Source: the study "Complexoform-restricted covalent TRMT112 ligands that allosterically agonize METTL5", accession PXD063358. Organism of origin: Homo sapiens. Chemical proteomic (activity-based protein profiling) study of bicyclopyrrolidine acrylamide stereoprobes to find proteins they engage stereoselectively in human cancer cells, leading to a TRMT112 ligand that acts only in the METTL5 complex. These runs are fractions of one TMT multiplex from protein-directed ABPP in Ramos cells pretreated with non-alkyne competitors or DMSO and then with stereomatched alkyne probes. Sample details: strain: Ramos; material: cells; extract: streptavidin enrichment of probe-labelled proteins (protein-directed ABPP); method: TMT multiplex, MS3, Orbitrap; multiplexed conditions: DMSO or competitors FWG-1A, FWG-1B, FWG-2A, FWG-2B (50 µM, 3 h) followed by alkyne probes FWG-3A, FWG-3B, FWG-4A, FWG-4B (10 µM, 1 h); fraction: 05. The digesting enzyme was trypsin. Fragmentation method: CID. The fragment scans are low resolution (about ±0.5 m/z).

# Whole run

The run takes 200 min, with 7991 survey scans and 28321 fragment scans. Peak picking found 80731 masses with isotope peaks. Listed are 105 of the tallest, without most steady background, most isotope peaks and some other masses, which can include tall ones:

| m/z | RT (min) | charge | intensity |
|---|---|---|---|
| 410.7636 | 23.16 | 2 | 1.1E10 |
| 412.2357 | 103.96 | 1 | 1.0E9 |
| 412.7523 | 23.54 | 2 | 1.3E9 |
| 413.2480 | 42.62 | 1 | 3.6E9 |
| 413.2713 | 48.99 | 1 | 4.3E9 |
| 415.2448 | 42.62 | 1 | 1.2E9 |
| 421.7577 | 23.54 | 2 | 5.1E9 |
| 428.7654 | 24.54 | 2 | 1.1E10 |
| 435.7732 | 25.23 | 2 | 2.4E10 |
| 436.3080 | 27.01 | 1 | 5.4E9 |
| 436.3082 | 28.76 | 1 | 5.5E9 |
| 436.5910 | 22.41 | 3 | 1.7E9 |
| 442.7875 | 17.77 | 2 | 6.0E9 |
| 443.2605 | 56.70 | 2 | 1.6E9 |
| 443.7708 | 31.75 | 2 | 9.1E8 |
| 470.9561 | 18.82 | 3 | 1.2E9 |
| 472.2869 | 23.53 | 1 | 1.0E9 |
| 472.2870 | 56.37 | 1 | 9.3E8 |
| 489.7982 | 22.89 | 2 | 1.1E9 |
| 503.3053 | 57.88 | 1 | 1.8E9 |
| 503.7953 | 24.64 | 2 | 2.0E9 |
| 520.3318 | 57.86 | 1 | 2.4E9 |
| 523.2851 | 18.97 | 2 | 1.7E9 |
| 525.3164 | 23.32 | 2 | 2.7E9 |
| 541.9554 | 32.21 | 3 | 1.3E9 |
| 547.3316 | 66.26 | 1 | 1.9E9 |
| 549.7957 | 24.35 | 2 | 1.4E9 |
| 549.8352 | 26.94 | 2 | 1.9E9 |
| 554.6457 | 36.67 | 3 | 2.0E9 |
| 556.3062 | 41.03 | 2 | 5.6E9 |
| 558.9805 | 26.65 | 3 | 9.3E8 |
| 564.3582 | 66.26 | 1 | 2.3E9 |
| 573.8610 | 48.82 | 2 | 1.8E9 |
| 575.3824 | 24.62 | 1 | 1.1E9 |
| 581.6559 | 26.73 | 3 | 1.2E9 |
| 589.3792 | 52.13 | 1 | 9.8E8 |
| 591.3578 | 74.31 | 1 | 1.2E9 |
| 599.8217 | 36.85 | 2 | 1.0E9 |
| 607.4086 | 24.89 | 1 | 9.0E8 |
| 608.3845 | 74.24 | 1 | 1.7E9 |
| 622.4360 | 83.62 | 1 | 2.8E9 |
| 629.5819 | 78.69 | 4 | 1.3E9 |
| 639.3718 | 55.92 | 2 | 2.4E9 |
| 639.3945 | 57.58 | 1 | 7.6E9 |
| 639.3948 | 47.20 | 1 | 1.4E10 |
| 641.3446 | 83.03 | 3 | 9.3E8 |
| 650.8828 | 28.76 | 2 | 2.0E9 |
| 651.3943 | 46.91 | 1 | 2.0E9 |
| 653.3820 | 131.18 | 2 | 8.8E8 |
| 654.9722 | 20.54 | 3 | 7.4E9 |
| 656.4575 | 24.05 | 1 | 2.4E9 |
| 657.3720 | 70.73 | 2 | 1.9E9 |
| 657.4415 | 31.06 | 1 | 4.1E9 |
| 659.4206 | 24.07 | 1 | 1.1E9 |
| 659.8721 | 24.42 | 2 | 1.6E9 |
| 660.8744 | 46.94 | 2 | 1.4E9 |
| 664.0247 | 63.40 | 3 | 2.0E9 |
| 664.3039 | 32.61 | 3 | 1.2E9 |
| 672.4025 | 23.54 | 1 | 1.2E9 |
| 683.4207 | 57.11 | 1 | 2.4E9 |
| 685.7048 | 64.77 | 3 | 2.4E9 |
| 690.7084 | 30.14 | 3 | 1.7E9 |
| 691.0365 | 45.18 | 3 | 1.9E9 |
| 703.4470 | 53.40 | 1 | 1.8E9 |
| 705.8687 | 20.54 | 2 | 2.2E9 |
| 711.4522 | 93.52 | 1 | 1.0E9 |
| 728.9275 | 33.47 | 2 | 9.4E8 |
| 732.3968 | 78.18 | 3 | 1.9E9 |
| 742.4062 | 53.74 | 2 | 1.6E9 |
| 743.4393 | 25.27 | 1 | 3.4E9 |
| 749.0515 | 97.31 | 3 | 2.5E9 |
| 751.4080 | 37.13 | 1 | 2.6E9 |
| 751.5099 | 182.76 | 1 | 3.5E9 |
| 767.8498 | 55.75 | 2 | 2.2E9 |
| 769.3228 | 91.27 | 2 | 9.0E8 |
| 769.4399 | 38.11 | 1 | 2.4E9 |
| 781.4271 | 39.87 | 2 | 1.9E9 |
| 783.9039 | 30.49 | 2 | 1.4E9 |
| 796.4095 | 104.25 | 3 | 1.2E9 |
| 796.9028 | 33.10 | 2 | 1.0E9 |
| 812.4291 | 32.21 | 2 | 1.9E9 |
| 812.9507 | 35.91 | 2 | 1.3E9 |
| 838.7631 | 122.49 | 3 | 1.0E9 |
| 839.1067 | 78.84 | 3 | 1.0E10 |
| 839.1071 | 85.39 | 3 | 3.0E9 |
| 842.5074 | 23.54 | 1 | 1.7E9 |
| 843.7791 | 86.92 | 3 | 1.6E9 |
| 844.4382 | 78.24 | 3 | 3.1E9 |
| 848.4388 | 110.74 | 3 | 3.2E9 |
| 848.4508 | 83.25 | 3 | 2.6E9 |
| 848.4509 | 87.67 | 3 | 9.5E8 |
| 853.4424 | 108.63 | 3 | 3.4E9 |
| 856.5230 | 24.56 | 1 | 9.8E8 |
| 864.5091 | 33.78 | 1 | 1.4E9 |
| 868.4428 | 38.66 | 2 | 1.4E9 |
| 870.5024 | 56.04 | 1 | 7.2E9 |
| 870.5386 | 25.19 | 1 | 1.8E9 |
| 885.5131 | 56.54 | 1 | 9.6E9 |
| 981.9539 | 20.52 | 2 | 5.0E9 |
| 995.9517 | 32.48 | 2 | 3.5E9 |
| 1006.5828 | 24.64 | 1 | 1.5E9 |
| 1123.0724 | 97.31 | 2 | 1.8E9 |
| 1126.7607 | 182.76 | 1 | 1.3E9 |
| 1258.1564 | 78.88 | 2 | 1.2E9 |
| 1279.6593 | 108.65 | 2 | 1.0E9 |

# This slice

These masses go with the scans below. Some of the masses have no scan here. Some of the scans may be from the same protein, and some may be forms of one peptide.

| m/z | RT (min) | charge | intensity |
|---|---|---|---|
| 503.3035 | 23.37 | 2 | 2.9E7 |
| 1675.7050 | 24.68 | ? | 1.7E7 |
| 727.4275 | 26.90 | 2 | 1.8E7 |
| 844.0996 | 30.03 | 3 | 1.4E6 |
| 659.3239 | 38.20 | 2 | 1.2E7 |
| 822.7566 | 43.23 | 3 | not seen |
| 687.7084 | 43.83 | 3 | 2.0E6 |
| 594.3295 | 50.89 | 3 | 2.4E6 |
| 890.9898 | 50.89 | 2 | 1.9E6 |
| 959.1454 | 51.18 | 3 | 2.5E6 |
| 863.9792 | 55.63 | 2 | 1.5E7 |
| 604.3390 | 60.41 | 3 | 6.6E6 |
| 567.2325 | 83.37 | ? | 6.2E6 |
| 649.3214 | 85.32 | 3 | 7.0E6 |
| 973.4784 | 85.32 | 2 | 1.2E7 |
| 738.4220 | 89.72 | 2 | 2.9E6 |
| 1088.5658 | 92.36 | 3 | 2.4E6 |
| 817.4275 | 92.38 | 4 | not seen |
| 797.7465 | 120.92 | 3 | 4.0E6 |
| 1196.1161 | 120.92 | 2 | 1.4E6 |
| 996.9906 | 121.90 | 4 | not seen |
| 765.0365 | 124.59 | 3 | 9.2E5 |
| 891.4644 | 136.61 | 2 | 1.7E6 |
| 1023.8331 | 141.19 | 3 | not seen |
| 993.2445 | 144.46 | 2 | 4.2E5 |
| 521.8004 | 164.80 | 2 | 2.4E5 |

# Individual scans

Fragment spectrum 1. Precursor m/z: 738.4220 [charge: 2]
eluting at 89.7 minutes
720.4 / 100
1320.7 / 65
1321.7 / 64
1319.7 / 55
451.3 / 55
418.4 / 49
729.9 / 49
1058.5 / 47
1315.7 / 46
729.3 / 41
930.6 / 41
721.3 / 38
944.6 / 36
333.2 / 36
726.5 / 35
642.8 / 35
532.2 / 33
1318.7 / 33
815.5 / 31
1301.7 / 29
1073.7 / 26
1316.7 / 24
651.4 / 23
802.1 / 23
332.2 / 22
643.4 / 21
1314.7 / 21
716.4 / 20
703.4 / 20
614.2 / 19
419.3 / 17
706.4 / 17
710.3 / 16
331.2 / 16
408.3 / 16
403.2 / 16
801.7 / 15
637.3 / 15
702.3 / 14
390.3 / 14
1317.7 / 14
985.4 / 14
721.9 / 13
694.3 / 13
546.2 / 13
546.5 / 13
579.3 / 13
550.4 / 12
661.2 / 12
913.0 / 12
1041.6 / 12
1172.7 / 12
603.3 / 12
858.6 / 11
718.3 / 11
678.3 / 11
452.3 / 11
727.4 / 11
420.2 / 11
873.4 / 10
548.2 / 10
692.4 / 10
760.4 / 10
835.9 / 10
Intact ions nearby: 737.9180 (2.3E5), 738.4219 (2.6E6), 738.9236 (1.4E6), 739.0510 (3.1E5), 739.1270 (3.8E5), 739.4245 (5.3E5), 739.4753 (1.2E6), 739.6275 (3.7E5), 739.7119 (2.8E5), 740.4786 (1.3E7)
Candidate sequences: {"[TMTpro]-LQGLVEEVER": 0.99}
Explained peaks: 331.2 = y(5)++, 390.3 = a(1), 403.2 = y(3), 418.4 = b(1), 419.3 = b(1) M+1, 532.2 = y(4), 546.2 = b(2), 603.3 = b(3), 661.2 = y(5), 716.4 = b(4), 729.9 = parent-H2O++, 760.4 = y(6), 815.5 = b(5), 873.4 = y(7), 930.6 = y(8), 944.6 = b(6), 1041.6 = y(9)-NH3, 1058.5 = y(9), 1073.7 = b(7), 1172.7 = b(8), 1301.7 = b(9)

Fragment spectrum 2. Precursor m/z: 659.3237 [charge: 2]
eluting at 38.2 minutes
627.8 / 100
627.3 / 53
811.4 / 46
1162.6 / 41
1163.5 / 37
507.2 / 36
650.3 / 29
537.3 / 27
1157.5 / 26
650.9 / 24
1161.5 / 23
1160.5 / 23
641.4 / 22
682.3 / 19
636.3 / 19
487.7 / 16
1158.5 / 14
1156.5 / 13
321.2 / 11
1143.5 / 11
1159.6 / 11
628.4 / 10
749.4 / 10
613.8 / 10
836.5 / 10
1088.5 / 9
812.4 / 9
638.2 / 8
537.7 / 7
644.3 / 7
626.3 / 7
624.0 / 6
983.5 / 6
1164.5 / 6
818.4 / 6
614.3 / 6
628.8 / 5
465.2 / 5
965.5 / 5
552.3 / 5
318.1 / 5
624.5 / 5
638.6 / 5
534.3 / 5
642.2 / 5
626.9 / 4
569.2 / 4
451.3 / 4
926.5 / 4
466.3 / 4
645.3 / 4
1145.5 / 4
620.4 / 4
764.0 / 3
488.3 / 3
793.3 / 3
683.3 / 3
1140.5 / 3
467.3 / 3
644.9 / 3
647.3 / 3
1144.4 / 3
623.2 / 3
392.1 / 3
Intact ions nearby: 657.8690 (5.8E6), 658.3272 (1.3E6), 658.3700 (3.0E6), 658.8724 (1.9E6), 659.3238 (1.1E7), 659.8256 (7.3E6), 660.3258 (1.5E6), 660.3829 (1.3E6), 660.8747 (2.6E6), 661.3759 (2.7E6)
Candidate sequences: {"[TMTpro]-SDELSFC[Carbamidomethyl]R": 0.99}
Explained peaks: 318.1 = y(2)-NH3, 392.1 = b(1), 465.2 = y(3)-NH3, 507.2 = b(2), 552.3 = y(4)-NH3, 569.2 = y(4), 636.3 = b(3), 650.3 = parent-H2O++, 682.3 = y(5), 683.3 = y(5) M+1, 749.4 = b(4), 793.3 = y(6)-H2O, 811.4 = y(6), 812.4 = y(6) M+1, 818.4 = b(5)-H2O, 836.5 = b(5), 926.5 = y(7), 965.5 = b(6)-H2O, 983.5 = b(6), 1143.5 = b(7), 1144.4 = b(7) M+1

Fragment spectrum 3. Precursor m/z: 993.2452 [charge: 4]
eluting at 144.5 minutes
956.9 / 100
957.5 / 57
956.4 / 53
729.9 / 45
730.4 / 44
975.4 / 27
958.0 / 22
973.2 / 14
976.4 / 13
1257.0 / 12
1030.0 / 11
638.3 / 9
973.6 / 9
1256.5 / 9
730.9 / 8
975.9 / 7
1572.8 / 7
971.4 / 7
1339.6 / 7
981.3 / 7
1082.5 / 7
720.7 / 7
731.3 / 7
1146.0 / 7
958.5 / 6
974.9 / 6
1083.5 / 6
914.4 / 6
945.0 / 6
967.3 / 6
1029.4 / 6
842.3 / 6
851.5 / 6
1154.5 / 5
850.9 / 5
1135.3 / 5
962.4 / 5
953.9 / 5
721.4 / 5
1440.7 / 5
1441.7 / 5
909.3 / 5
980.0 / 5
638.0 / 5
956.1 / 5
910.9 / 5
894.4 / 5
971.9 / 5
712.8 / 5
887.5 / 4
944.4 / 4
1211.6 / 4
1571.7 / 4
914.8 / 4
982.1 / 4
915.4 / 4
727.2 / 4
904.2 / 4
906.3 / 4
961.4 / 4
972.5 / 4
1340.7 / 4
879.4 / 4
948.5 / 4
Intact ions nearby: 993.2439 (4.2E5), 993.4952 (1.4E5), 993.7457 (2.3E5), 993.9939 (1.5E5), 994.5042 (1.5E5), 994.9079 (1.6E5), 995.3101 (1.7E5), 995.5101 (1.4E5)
Candidate sequences: {"[TMTpro]-LSFSDDIEQTMEEEVPQDIPPTELHFGEK[TMTpro] via the M+1 peak": 0.90}
Explained peaks: 638.3 = y(14)+++, 729.9 = y(10)++, 956.9 = y(14)++, 980.0 = b(14)++, 1082.5 = b(7), 1135.3 = y(17)++, 1211.6 = b(8), 1256.5 = b(19)++ or y(19)-H2O++, 1339.6 = b(9), 1340.7 = b(9) M+1

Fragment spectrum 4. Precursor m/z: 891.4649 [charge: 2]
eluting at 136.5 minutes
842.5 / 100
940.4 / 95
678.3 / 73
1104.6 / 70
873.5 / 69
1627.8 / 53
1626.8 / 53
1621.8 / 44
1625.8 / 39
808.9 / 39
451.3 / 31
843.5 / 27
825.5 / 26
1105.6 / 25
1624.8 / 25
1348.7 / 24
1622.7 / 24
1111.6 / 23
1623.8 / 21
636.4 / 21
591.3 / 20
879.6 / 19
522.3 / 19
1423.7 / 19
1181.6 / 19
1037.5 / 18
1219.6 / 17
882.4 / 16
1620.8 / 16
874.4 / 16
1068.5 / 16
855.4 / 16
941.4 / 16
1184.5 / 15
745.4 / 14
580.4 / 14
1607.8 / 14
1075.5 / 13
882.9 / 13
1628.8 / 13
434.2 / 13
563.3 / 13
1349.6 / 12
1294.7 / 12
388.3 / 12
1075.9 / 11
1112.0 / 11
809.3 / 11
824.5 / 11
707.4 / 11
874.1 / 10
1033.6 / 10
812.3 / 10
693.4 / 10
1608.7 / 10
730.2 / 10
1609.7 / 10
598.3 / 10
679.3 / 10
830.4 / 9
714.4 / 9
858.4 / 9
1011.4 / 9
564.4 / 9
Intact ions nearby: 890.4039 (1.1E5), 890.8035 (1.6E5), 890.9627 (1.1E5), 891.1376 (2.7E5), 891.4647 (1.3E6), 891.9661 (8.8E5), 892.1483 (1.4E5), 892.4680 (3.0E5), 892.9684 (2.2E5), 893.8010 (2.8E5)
Candidate sequences: {"[TMTpro]-EEDFDQLLEALR": 0.99}
Explained peaks: 434.2 = b(1), 563.3 = b(2), 678.3 = b(3), 679.3 = b(3) M+1, 714.4 = y(6), 825.5 = b(4) or y(7)-NH3, 842.5 = y(7), 843.5 = y(7) M+1, 882.4 = parent-H2O++, 940.4 = b(5), 941.4 = b(5) M+1, 1068.5 = b(6), 1104.6 = y(9), 1105.6 = y(9) M+1, 1181.6 = b(7), 1219.6 = y(10), 1294.7 = b(8), 1348.7 = y(11), 1349.6 = y(11) M+1, 1423.7 = b(9), 1607.8 = b(11), 1608.7 = b(11) M+1

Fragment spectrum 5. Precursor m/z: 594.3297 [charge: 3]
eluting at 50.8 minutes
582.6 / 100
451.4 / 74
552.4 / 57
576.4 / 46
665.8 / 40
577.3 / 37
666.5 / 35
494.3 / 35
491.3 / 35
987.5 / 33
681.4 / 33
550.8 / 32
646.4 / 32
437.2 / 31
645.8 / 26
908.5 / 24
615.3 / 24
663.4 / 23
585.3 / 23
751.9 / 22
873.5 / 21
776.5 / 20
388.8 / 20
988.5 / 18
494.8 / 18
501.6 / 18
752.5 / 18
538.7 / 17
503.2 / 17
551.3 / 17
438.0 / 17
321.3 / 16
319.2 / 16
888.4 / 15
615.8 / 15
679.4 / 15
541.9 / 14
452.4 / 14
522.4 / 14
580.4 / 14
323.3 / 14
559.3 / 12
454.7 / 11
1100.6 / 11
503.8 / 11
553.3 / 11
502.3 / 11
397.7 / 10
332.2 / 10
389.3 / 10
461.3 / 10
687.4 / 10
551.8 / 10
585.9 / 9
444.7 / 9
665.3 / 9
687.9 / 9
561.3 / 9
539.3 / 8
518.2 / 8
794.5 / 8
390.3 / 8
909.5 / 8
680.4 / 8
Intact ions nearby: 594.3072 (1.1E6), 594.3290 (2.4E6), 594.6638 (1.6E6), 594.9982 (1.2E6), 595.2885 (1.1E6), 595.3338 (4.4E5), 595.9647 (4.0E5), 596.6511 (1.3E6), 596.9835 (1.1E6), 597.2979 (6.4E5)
Candidate sequences: {"FLEQQNQVLETK[TMTpro]": 0.99}
Explained peaks: 397.7 = y(4)++, 444.7 = b(7)++, 451.4 = y(1), 452.4 = y(1) M+1, 494.3 = b(8)++, 518.2 = b(4), 541.9 = b(9)-H2O++, 550.8 = b(9)++, 552.4 = y(2), 553.3 = y(2) M+1, 615.3 = b(10)++, 646.4 = b(5), 663.4 = y(3)-H2O, 665.8 = b(11)++, 681.4 = y(3), 776.5 = y(4)-H2O, 794.5 = y(4), 888.4 = b(7), 987.5 = b(8), 988.5 = b(8) M+1, 1100.6 = b(9)

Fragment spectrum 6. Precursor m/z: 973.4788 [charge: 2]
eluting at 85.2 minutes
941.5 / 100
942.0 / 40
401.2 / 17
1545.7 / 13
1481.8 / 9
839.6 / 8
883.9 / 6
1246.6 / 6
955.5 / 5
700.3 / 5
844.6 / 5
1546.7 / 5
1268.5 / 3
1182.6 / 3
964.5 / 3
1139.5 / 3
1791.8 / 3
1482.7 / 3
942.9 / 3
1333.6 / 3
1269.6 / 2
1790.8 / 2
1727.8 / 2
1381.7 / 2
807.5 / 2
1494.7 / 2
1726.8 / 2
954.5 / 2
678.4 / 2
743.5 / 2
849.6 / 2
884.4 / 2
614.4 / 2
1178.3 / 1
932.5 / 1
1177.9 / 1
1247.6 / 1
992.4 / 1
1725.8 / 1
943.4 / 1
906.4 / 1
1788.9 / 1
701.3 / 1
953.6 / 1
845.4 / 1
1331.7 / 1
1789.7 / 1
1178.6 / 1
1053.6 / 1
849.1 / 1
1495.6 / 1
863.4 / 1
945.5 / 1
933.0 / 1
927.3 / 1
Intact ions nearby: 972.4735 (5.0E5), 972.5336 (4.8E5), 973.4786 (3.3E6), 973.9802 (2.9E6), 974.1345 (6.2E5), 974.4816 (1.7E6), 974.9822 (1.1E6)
Candidate sequences: {"[TMTpro]-M[Oxidation]LIEFYESPDPER": 0.99}
Explained peaks: 401.2 = y(3), 678.4 = b(3), 700.3 = y(6), 701.3 = y(6) M+1, 807.5 = b(4), 954.5 = b(5), 964.5 = parent-H2O++, 1139.5 = y(9), 1246.6 = b(7), 1247.6 = b(7) M+1, 1268.5 = y(10), 1269.6 = y(10) M+1, 1333.6 = b(8), 1381.7 = y(11), 1494.7 = y(12), 1495.6 = y(12) M+1, 1545.7 = b(10), 1546.7 = b(10) M+1

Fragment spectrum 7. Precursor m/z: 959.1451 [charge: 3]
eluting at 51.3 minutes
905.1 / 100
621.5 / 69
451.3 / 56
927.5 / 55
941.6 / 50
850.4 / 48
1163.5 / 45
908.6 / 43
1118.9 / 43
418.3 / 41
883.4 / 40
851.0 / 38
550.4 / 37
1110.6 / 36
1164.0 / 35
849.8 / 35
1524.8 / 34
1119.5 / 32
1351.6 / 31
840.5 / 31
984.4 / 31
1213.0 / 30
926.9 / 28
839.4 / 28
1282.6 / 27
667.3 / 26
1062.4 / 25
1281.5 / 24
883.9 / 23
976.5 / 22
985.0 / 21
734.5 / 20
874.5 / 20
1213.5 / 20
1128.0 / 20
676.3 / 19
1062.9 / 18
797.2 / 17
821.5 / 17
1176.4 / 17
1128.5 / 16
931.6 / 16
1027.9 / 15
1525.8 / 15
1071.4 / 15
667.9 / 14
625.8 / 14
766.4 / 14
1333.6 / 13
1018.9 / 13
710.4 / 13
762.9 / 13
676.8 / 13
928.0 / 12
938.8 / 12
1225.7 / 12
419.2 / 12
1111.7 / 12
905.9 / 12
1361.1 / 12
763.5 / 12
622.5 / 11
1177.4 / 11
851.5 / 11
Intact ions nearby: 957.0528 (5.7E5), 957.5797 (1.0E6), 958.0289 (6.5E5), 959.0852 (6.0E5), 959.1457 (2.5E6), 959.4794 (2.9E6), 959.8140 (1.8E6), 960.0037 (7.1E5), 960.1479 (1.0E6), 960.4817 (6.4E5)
Candidate sequences: {"[TMTpro]-EYIEHC[Carbamidomethyl]NTPTTDSDSSIAVK[TMTpro]": 0.99}
Explained peaks: 451.3 = y(1), 550.4 = y(2), 621.5 = y(3), 622.5 = y(3) M+1, 625.8 = b(7)++, 676.3 = b(8)++, 710.4 = b(3), 734.5 = y(4), 762.9 = y(12)++, 766.4 = b(10)-H2O++, 821.5 = y(5), 839.4 = b(4), 874.5 = b(12)-H2O++, 883.4 = b(12)++, 908.6 = y(6), 926.9 = b(13)++, 976.5 = b(5), 984.4 = b(14)++, 1018.9 = y(16)++ or b(15)-H2O++, 1027.9 = b(15)++, 1062.4 = b(16)-H2O++, 1071.4 = b(16)++, 1110.6 = y(8), 1111.7 = y(8) M+1, 1128.0 = b(17)++, 1163.5 = b(18)++, 1225.7 = y(9), 1333.6 = b(8)-H2O, 1351.6 = b(8), 1524.8 = y(12), 1525.8 = y(12) M+1

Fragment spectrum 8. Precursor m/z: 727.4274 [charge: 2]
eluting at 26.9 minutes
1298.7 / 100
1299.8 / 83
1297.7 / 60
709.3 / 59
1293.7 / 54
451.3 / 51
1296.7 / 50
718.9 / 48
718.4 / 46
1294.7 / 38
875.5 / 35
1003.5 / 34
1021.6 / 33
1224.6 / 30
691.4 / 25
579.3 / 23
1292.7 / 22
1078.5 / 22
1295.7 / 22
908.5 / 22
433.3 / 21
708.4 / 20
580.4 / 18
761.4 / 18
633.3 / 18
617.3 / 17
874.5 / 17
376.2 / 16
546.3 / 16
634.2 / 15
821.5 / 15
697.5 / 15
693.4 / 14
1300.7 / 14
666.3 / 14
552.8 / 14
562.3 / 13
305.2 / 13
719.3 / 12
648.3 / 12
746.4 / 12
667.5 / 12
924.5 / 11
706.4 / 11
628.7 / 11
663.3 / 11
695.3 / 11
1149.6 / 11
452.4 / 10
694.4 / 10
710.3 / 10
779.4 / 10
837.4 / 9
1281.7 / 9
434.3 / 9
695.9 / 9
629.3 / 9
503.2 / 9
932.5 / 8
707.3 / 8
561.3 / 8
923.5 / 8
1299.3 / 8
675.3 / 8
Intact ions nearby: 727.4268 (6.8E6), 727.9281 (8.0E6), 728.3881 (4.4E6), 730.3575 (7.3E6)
Candidate sequences: {"[TMTpro]-QLAEEQK[TMTpro]": 0.80, "[TMTpro]-QLAEEAGK[TMTpro]": 0.05}
The evidence is split between these peptides.
Explained peaks (top candidate): 433.3 = b(1), 451.3 = y(1), 452.4 = y(1) M+1, 546.3 = b(2), 561.3 = y(2)-H2O, 579.3 = y(2), 617.3 = b(3), 691.4 = y(3)-NH3, 708.4 = y(3), 718.9 = parent-H2O++, 746.4 = b(4), 837.4 = y(4), 875.5 = b(5), 908.5 = y(5), 1003.5 = b(6), 1021.6 = y(6)

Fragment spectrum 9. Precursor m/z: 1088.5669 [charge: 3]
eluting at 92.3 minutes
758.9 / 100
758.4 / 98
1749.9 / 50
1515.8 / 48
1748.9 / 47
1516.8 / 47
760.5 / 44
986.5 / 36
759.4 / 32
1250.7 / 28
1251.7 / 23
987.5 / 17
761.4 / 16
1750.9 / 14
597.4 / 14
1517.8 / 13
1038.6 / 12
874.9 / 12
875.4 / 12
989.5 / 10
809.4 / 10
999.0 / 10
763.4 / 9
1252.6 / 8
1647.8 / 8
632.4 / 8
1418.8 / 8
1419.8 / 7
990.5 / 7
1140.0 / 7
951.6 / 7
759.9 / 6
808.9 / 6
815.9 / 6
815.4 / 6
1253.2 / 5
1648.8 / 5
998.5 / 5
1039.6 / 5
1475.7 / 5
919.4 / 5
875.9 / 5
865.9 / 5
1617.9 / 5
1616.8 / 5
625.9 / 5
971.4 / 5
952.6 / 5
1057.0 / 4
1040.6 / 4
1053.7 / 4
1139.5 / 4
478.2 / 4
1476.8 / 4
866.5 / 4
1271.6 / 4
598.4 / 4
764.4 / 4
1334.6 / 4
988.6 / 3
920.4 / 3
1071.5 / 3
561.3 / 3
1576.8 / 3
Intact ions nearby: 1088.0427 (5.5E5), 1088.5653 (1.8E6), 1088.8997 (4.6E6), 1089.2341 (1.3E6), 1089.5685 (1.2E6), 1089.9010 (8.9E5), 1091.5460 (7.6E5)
Candidate sequences: {"[TMTpro]-GQAAQPEPSTGFTATPPAPDSPQEPLVLR": 0.99}
Explained peaks: 561.3 = b(3), 597.4 = y(5), 598.4 = y(5) M+1, 625.9 = y(11)++, 632.4 = b(4), 758.4 = y(14)++, 760.5 = b(5), 761.4 = b(5) M+1, 809.4 = y(15)++, 815.4 = b(14)-H2O++, 865.9 = b(15)-H2O++, 874.9 = b(15)++, 951.6 = y(8), 952.6 = y(8) M+1, 986.5 = b(7), 987.5 = b(7) M+1, 998.5 = b(18)-H2O++, 1038.6 = y(9), 1039.6 = y(9) M+1, 1140.0 = y(22)++, 1250.7 = y(11), 1251.7 = y(11) M+1, 1271.6 = b(10), 1418.8 = y(13), 1419.8 = y(13) M+1, 1475.7 = b(12), 1476.8 = b(12) M+1, 1515.8 = y(14), 1516.8 = y(14) M+1, 1576.8 = b(13), 1616.8 = y(15), 1617.9 = y(15) M+1, 1647.8 = b(14), 1648.8 = b(14) M+1, 1748.9 = b(15), 1749.9 = b(15) M+1

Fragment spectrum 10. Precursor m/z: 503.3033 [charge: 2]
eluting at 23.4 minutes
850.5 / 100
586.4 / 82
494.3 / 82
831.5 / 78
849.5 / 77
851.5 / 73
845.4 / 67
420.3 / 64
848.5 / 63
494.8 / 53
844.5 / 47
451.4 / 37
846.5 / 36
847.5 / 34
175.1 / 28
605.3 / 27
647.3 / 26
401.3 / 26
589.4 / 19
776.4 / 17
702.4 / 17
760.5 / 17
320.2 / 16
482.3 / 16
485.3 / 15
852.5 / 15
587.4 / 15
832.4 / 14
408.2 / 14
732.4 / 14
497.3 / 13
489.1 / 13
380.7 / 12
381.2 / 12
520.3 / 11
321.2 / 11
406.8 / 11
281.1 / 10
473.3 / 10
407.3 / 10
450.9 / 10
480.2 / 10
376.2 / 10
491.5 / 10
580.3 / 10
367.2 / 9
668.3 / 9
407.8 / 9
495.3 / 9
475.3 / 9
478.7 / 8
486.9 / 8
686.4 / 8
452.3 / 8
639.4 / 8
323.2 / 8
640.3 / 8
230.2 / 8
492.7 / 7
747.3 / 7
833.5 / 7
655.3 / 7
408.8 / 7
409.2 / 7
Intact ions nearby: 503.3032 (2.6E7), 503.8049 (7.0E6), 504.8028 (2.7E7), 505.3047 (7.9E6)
Candidate sequences: {"[TMTpro]-DAGLAVR": 0.55}
Explained peaks: 175.1 = y(1), 420.3 = b(1), 473.3 = b(2)-H2O, 491.5 = b(2), 494.3 = parent-H2O++, 520.3 = a(3), 586.4 = y(6), 587.4 = y(6) M+1, 732.4 = b(5), 831.5 = b(6), 832.4 = b(6) M+1

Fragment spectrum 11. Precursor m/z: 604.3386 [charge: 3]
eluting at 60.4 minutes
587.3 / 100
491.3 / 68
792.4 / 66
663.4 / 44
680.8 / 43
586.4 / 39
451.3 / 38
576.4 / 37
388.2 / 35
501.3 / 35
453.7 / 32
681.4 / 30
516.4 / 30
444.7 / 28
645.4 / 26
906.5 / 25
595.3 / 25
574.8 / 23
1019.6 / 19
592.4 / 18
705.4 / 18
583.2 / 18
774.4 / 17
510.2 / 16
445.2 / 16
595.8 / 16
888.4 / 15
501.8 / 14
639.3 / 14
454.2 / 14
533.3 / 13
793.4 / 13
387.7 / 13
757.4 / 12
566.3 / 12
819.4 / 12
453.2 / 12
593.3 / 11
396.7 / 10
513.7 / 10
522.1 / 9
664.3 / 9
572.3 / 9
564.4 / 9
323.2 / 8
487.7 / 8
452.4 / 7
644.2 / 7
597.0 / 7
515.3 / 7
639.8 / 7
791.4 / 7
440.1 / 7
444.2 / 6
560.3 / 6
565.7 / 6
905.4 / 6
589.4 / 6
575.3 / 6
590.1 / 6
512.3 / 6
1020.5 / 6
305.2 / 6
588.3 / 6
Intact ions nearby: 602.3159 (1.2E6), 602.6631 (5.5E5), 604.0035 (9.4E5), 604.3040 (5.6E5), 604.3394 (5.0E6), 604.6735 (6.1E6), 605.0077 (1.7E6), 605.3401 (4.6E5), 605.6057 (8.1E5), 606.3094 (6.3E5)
Candidate sequences: no confident match

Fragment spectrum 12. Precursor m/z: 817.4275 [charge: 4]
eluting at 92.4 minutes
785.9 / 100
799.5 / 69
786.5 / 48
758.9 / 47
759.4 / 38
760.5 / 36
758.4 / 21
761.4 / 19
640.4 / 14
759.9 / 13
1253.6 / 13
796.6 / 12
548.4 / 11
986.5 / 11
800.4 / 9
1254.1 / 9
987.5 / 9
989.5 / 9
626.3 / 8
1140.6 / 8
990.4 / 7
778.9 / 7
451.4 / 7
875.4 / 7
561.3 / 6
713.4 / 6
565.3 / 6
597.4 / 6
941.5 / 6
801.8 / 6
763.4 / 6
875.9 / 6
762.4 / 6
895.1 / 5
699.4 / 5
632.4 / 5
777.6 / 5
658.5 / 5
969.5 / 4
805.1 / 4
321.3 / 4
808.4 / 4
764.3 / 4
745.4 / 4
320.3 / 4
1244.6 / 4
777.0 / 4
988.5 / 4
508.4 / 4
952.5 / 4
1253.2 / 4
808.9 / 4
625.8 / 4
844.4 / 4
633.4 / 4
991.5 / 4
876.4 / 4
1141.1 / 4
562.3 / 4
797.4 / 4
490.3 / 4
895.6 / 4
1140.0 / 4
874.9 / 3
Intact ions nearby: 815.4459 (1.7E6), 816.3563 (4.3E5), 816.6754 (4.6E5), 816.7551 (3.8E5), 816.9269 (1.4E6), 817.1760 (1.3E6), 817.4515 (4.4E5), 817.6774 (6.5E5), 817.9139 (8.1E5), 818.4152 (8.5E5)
Candidate sequences: {"[TMTpro]-GQAAQPEPSTGFTATPPAPDSPQEPLVLR via the M+3 peak": 0.90}
Explained peaks: 490.3 = b(2), 561.3 = b(3), 597.4 = y(5), 632.4 = b(4), 758.9 = y(14)++, 808.9 = y(15)++, 844.4 = y(16)++, 895.1 = y(17)++, 969.5 = b(7)-NH3, 986.5 = b(7), 1253.6 = b(10)-H2O

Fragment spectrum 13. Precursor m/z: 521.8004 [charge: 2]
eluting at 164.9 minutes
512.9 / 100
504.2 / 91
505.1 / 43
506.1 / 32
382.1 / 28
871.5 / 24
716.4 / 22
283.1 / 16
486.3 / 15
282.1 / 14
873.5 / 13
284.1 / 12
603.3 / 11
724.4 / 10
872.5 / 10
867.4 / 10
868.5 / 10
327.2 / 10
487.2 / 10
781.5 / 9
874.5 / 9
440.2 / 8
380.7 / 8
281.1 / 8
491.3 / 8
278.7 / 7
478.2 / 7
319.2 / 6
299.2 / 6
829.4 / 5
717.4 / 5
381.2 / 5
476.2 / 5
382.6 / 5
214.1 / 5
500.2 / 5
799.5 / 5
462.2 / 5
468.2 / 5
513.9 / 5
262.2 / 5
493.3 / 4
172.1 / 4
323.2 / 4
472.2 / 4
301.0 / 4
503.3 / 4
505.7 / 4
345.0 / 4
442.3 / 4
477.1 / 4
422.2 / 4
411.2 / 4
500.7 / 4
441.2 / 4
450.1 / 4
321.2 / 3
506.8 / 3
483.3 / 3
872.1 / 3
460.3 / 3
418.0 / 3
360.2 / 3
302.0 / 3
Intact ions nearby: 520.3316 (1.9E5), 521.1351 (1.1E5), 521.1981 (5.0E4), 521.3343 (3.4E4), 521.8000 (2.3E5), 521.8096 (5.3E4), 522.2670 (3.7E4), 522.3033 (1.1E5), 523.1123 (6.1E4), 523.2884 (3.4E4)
Candidate sequences: unknown

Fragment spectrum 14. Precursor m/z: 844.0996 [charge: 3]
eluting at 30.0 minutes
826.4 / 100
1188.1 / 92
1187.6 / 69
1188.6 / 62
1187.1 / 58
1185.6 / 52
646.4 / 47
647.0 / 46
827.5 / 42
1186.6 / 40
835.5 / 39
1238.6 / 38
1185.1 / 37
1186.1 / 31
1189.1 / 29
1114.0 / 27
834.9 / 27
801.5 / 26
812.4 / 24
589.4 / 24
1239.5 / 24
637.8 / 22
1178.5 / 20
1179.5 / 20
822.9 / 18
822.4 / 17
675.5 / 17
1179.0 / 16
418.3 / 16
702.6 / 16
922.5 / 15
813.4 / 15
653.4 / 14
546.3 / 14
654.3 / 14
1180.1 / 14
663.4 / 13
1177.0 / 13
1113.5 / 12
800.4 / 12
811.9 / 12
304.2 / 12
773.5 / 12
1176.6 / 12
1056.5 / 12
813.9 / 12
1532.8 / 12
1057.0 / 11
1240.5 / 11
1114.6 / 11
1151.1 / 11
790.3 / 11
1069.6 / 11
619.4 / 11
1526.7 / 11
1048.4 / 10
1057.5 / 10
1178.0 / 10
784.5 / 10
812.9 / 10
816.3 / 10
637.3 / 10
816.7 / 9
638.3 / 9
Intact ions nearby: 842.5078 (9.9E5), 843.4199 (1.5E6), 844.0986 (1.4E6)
Candidate sequences: {"[TMTpro]-LQEC[Carbamidomethyl]SNSDQLQGK[TMTpro]EER via the M+1 peak": 0.98}
Explained peaks: 304.2 = y(2), 418.3 = b(1), 546.3 = b(2), 646.4 = y(8)++, 675.5 = b(3), 835.5 = b(4), 922.5 = y(5) or b(5), 1056.5 = y(15)++, 1114.0 = b(14)++, 1178.5 = b(15)++, 1238.6 = b(8), 1239.5 = b(8) M+1

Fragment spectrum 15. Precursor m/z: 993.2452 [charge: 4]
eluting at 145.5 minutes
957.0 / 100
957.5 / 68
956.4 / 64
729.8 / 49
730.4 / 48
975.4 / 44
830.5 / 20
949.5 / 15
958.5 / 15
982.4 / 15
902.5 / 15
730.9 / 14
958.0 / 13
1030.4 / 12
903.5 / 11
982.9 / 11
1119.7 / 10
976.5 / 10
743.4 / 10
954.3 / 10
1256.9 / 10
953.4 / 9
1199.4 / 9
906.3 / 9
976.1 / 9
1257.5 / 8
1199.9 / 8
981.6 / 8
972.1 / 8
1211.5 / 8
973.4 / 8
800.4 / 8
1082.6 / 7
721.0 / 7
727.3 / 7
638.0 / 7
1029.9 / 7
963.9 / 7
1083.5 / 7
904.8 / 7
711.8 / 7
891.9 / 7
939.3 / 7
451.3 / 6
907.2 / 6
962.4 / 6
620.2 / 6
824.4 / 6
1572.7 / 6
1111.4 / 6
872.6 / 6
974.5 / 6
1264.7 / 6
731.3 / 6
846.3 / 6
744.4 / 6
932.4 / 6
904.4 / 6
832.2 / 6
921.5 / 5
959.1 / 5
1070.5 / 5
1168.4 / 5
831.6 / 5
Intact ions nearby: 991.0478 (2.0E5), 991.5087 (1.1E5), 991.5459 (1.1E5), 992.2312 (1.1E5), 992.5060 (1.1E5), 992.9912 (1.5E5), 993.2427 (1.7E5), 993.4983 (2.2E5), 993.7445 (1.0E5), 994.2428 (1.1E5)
Candidate sequences: {"[TMTpro]-LSFSDDIEQTMEEEVPQDIPPTELHFGEK[TMTpro] via the M+1 peak": 0.90}
Explained peaks: 451.3 = y(1), 729.8 = y(10)++, 921.5 = y(5), 957.0 = y(14)++, 1070.5 = y(16)++, 1082.6 = b(7), 1199.4 = b(18)++ or y(18)++, 1211.5 = b(8), 1264.7 = y(8)

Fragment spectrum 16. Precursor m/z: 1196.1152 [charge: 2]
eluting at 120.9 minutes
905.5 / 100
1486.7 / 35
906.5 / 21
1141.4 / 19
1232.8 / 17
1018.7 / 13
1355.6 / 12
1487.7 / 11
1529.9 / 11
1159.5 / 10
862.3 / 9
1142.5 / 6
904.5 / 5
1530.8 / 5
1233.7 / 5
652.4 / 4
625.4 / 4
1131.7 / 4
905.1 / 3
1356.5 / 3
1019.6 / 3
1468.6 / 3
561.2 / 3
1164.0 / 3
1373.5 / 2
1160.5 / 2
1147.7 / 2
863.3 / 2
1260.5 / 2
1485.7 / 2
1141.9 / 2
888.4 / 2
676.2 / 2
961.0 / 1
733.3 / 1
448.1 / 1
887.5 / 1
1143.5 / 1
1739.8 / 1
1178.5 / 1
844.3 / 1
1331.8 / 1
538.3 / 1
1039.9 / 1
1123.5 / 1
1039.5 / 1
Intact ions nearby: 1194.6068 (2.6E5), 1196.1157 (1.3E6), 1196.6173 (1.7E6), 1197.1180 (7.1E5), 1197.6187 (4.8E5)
Candidate sequences: {"[Acetyl]-M[Oxidation]EELDGEPTVTLIPGVNSK[TMTpro]": 0.99}
Explained peaks: 448.1 = b(3), 561.2 = b(4), 652.4 = y(3), 733.3 = b(6), 844.3 = b(7)-H2O, 862.3 = b(7), 863.3 = b(7) M+1, 905.5 = y(6), 906.5 = y(6) M+1, 1018.7 = y(7), 1019.6 = y(7) M+1, 1131.7 = y(8), 1141.4 = b(10)-H2O, 1159.5 = b(10), 1160.5 = b(10) M+1, 1232.8 = y(9), 1233.7 = y(9) M+1, 1260.5 = b(11), 1355.6 = b(12)-H2O, 1356.5 = b(12)-H2O M+1, 1373.5 = b(12), 1468.6 = b(13)-H2O, 1486.7 = b(13), 1487.7 = b(13) M+1, 1529.9 = y(12), 1530.8 = y(12) M+1

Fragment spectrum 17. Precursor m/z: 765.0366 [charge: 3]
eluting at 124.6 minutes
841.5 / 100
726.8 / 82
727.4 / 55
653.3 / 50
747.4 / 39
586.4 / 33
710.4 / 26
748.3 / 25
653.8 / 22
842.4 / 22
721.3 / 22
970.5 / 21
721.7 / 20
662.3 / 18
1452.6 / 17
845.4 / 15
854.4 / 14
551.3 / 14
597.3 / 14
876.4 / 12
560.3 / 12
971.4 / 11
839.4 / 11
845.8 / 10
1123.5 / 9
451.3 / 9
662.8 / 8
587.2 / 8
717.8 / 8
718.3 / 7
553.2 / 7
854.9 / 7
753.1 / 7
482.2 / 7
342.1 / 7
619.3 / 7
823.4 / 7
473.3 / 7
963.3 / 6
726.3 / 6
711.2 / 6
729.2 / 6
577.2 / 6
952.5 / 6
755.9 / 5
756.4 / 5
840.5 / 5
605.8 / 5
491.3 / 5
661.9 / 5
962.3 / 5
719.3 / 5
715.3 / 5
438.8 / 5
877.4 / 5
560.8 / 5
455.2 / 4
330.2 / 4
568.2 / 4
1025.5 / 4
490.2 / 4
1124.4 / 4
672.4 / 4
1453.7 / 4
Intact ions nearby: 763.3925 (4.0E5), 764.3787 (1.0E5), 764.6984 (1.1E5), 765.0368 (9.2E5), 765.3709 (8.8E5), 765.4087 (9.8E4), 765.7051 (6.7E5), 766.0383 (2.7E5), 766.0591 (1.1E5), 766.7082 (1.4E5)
Candidate sequences: {"[TMTpro]-WQEQSC[Carbamidomethyl]SLEPSAPEDLL": 0.99}
Explained peaks: 342.1 = y(3)-H2O, 491.3 = b(1), 568.2 = y(5)-H2O, 586.4 = y(5), 587.2 = y(5) M+1, 619.3 = b(2), 653.3 = b(8)-H2O++, 662.3 = b(8)++, 717.8 = b(9)-H2O++, 726.3 = y(7)-H2O, 726.8 = b(9)++, 823.4 = y(8)-H2O, 841.5 = y(8), 842.4 = y(8) M+1, 845.4 = b(12)-H2O++, 854.4 = b(12)++, 876.4 = b(4), 877.4 = b(4) M+1, 952.5 = y(9)-H2O, 963.3 = b(5), 970.5 = y(9), 971.4 = y(9) M+1, 1123.5 = b(6), 1124.4 = b(6) M+1, 1452.6 = b(9), 1453.7 = b(9) M+1

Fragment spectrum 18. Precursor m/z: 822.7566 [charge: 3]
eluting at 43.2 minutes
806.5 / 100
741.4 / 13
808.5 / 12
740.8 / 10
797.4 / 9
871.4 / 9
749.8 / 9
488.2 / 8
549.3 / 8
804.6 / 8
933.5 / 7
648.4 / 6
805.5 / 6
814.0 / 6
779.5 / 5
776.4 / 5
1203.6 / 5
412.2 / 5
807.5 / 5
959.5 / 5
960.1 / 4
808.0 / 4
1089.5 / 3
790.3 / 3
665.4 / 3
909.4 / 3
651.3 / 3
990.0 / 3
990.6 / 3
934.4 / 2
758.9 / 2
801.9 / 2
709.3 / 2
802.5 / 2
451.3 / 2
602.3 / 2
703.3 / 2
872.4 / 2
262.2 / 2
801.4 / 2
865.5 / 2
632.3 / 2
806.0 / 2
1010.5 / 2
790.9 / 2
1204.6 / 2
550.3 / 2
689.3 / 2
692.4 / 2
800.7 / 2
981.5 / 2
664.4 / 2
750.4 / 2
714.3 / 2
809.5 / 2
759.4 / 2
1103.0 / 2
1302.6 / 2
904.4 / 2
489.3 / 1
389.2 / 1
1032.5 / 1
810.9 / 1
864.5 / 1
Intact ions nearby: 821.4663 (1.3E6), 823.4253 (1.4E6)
Candidate sequences: {"EDVK[TMTpro]PYQVNGVNPAYPESR": 0.99}
Explained peaks: 488.2 = y(4), 489.3 = y(4) M+1, 602.3 = y(11)++, 651.3 = y(5), 741.4 = y(17)+++, 776.4 = b(4), 797.4 = y(14)++, 802.5 = y(7)-NH3, 933.5 = y(8), 934.4 = y(8) M+1, 990.0 = b(15)++, 1032.5 = y(9), 1089.5 = y(10), 1203.6 = y(11), 1204.6 = y(11) M+1, 1302.6 = y(12)

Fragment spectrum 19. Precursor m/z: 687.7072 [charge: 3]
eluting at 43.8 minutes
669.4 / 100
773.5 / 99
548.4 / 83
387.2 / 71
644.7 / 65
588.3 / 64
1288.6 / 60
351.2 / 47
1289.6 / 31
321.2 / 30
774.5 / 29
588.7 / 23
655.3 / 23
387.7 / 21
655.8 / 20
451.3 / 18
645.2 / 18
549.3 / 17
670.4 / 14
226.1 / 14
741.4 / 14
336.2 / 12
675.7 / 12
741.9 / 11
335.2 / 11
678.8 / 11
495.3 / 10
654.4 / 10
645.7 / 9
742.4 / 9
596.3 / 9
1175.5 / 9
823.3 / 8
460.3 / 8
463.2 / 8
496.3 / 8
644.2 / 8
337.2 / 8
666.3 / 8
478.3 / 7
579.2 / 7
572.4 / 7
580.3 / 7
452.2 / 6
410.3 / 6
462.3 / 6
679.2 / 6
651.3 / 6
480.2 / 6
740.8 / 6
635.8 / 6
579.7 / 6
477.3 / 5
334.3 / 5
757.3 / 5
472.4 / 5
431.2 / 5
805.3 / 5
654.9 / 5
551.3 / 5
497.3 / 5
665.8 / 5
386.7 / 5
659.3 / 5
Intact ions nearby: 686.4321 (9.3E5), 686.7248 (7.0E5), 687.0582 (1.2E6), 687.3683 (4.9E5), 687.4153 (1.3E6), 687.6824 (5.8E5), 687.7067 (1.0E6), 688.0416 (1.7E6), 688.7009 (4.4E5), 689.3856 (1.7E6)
Candidate sequences: {"[TMTpro]-ASPEDGQEGLPQPK[TMTpro]": 0.90}
Explained peaks: 226.1 = y(1)++, 387.2 = y(4)++, 451.3 = y(1), 452.2 = y(1) M+1, 463.2 = b(2), 472.4 = y(6)++, 495.3 = b(7)++, 548.4 = y(2), 549.3 = y(2) M+1, 579.2 = b(9)-H2O++, 588.3 = b(9)++, 644.7 = b(10)++, 659.3 = y(3)-NH3, 773.5 = y(4), 774.5 = y(4) M+1, 1175.5 = b(9), 1288.6 = b(10), 1289.6 = b(10) M+1

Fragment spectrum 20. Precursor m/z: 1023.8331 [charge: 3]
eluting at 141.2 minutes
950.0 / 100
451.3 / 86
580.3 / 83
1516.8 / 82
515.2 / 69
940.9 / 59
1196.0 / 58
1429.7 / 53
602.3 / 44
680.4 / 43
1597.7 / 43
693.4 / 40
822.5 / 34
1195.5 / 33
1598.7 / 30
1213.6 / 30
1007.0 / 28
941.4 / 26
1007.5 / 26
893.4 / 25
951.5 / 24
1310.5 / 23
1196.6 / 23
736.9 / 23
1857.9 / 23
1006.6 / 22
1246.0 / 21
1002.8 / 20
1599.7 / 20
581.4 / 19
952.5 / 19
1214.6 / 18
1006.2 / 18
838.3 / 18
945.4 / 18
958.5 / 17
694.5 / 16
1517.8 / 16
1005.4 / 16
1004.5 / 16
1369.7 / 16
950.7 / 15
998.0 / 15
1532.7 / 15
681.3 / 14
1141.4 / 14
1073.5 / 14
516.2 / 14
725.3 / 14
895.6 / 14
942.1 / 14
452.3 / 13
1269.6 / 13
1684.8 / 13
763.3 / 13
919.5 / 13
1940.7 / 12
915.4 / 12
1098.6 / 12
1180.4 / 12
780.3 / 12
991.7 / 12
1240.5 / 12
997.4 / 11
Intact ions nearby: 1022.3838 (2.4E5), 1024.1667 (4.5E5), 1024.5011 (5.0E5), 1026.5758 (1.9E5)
Candidate sequences: {"IQQYFPSNYVEDISTADFEELEK[TMTpro]": 0.99}
Explained peaks: 451.3 = y(1), 452.3 = y(1) M+1, 515.2 = b(4)-H2O, 580.3 = y(2), 581.4 = y(2) M+1, 680.4 = b(5), 681.3 = b(5) M+1, 693.4 = y(3), 694.5 = y(3) M+1, 736.9 = y(10)++, 822.5 = y(4), 893.4 = b(15)++, 915.4 = y(13)++, 951.5 = y(5), 1098.6 = y(6), 1141.4 = b(9), 1196.0 = y(18)++, 1213.6 = y(7), 1214.6 = y(7) M+1, 1240.5 = b(10), 1246.0 = b(21)++, 1310.5 = b(22)++, 1369.7 = b(11), 1597.7 = b(13), 1598.7 = b(13) M+1, 1684.8 = b(14)

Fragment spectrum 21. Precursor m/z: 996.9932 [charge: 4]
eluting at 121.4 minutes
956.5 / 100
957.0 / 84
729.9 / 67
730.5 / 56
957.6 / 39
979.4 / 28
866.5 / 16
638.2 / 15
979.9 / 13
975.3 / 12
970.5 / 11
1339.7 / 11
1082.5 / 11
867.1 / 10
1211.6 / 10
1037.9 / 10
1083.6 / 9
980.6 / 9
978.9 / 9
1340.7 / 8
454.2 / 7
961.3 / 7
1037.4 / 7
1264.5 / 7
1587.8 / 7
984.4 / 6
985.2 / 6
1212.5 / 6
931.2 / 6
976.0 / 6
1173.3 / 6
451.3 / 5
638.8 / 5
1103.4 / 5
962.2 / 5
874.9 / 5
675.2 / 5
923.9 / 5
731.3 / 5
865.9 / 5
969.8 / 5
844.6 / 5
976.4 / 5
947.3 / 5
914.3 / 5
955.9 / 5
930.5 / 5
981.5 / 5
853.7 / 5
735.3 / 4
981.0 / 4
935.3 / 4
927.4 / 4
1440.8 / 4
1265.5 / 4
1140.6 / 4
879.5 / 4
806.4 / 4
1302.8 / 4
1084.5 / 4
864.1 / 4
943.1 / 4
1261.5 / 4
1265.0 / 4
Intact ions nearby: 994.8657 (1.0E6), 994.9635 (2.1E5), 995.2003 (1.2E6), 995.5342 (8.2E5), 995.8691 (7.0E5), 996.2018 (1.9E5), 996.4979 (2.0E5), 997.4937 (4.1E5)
Candidate sequences: {"[TMTpro]-LSFSDDIEQTM[Oxidation]EEEVPQDIPPTELHFGEK[TMTpro]": 0.90}
Explained peaks: 451.3 = y(1), 638.2 = y(14)+++, 729.9 = y(10)++, 956.5 = y(14)++, 978.9 = b(14)-H2O++, 1037.9 = b(15)++, 1082.5 = b(7), 1083.6 = b(7) M+1, 1211.6 = b(8), 1212.5 = b(8) M+1, 1339.7 = b(9), 1340.7 = b(9) M+1, 1587.8 = b(11)

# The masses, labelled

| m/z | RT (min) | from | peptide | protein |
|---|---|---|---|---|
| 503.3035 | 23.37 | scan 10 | [TMTpro]-DAGLAVR (uncertain) | ATIC, if the peptide is right |
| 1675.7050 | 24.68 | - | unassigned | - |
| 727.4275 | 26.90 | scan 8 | [TMTpro]-QLAEEQK[TMTpro] (uncertain) | - |
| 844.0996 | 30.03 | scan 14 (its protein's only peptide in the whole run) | [TMTpro]-LQEC[Carbamidomethyl]SNSDQLQGK[TMTpro]EER via the M+1 peak | DNAAF2 (rests on one peptide) |
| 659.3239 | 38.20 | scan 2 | [TMTpro]-SDELSFC[Carbamidomethyl]R | PLCG2 |
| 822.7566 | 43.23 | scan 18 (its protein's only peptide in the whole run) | EDVK[TMTpro]PYQVNGVNPAYPESR | ETS1 (rests on one peptide) |
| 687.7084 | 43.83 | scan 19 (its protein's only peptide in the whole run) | [TMTpro]-ASPEDGQEGLPQPK[TMTpro] | CABIN1 (rests on one peptide) |
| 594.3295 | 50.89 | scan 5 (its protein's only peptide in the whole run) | FLEQQNQVLETK[TMTpro] | KRT74 (or a close relative), a contaminant (rests on one peptide) |
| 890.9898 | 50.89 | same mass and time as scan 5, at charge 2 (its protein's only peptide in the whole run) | FLEQQNQVLETK[TMTpro] | KRT74 (or a close relative), a contaminant (rests on one peptide) |
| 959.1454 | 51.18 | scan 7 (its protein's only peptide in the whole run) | [TMTpro]-EYIEHC[Carbamidomethyl]NTPTTDSDSSIAVK[TMTpro] | DNAAF2 (rests on one peptide) |
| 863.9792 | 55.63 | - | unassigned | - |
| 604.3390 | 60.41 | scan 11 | unassigned | - |
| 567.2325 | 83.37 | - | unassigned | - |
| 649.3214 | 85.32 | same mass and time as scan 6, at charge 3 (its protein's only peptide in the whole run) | [TMTpro]-M[Oxidation]LIEFYESPDPER | AGPAT5 (rests on one peptide) |
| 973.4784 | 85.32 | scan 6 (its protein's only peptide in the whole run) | [TMTpro]-M[Oxidation]LIEFYESPDPER | AGPAT5 (rests on one peptide) |
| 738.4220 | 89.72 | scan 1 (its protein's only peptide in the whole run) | [TMTpro]-LQGLVEEVER | HAUS5 (rests on one peptide) |
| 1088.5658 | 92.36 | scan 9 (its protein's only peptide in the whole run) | [TMTpro]-GQAAQPEPSTGFTATPPAPDSPQEPLVLR | TMUB1 (rests on one peptide) |
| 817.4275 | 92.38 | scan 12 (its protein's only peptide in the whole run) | [TMTpro]-GQAAQPEPSTGFTATPPAPDSPQEPLVLR via the M+3 peak | TMUB1 (rests on one peptide) |
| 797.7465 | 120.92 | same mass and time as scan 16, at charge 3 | [Acetyl]-M[Oxidation]EELDGEPTVTLIPGVNSK[TMTpro] | NUP85 |
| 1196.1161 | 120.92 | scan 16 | [Acetyl]-M[Oxidation]EELDGEPTVTLIPGVNSK[TMTpro] | NUP85 |
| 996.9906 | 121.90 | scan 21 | [TMTpro]-LSFSDDIEQTM[Oxidation]EEEVPQDIPPTELHFGEK[TMTpro] | PLCG2 |
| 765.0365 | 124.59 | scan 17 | [TMTpro]-WQEQSC[Carbamidomethyl]SLEPSAPEDLL | PALD1 |
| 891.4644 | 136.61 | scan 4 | [TMTpro]-EEDFDQLLEALR | PALD1 |
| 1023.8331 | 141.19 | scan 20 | IQQYFPSNYVEDISTADFEELEK[TMTpro] | PLCG2 |
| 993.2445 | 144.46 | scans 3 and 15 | [TMTpro]-LSFSDDIEQTMEEEVPQDIPPTELHFGEK[TMTpro] via the M+1 peak | PLCG2 |
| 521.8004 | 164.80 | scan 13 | unassigned | - |

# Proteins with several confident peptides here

- Scans 2, 3, 15, 20 and 21: 3 peptides of 1-phosphatidylinositol 4,5-bisphosphate phosphodiesterase gamma-2 (PLCG2, P16885). These scans cover residues 503-531, 785-792 and 815-837 of its 1265 residues.
- Scans 4 and 17: 2 peptides of Paladin (PALD1, Q9ULE6). These scans cover residues 635-646 and 840-856 of its 856 residues.
- Scans 7 and 14: 2 peptides of Protein kintoun (DNAAF2, Q9NVR5). These scans cover residues 670-685 and 696-715 of its 837 residues.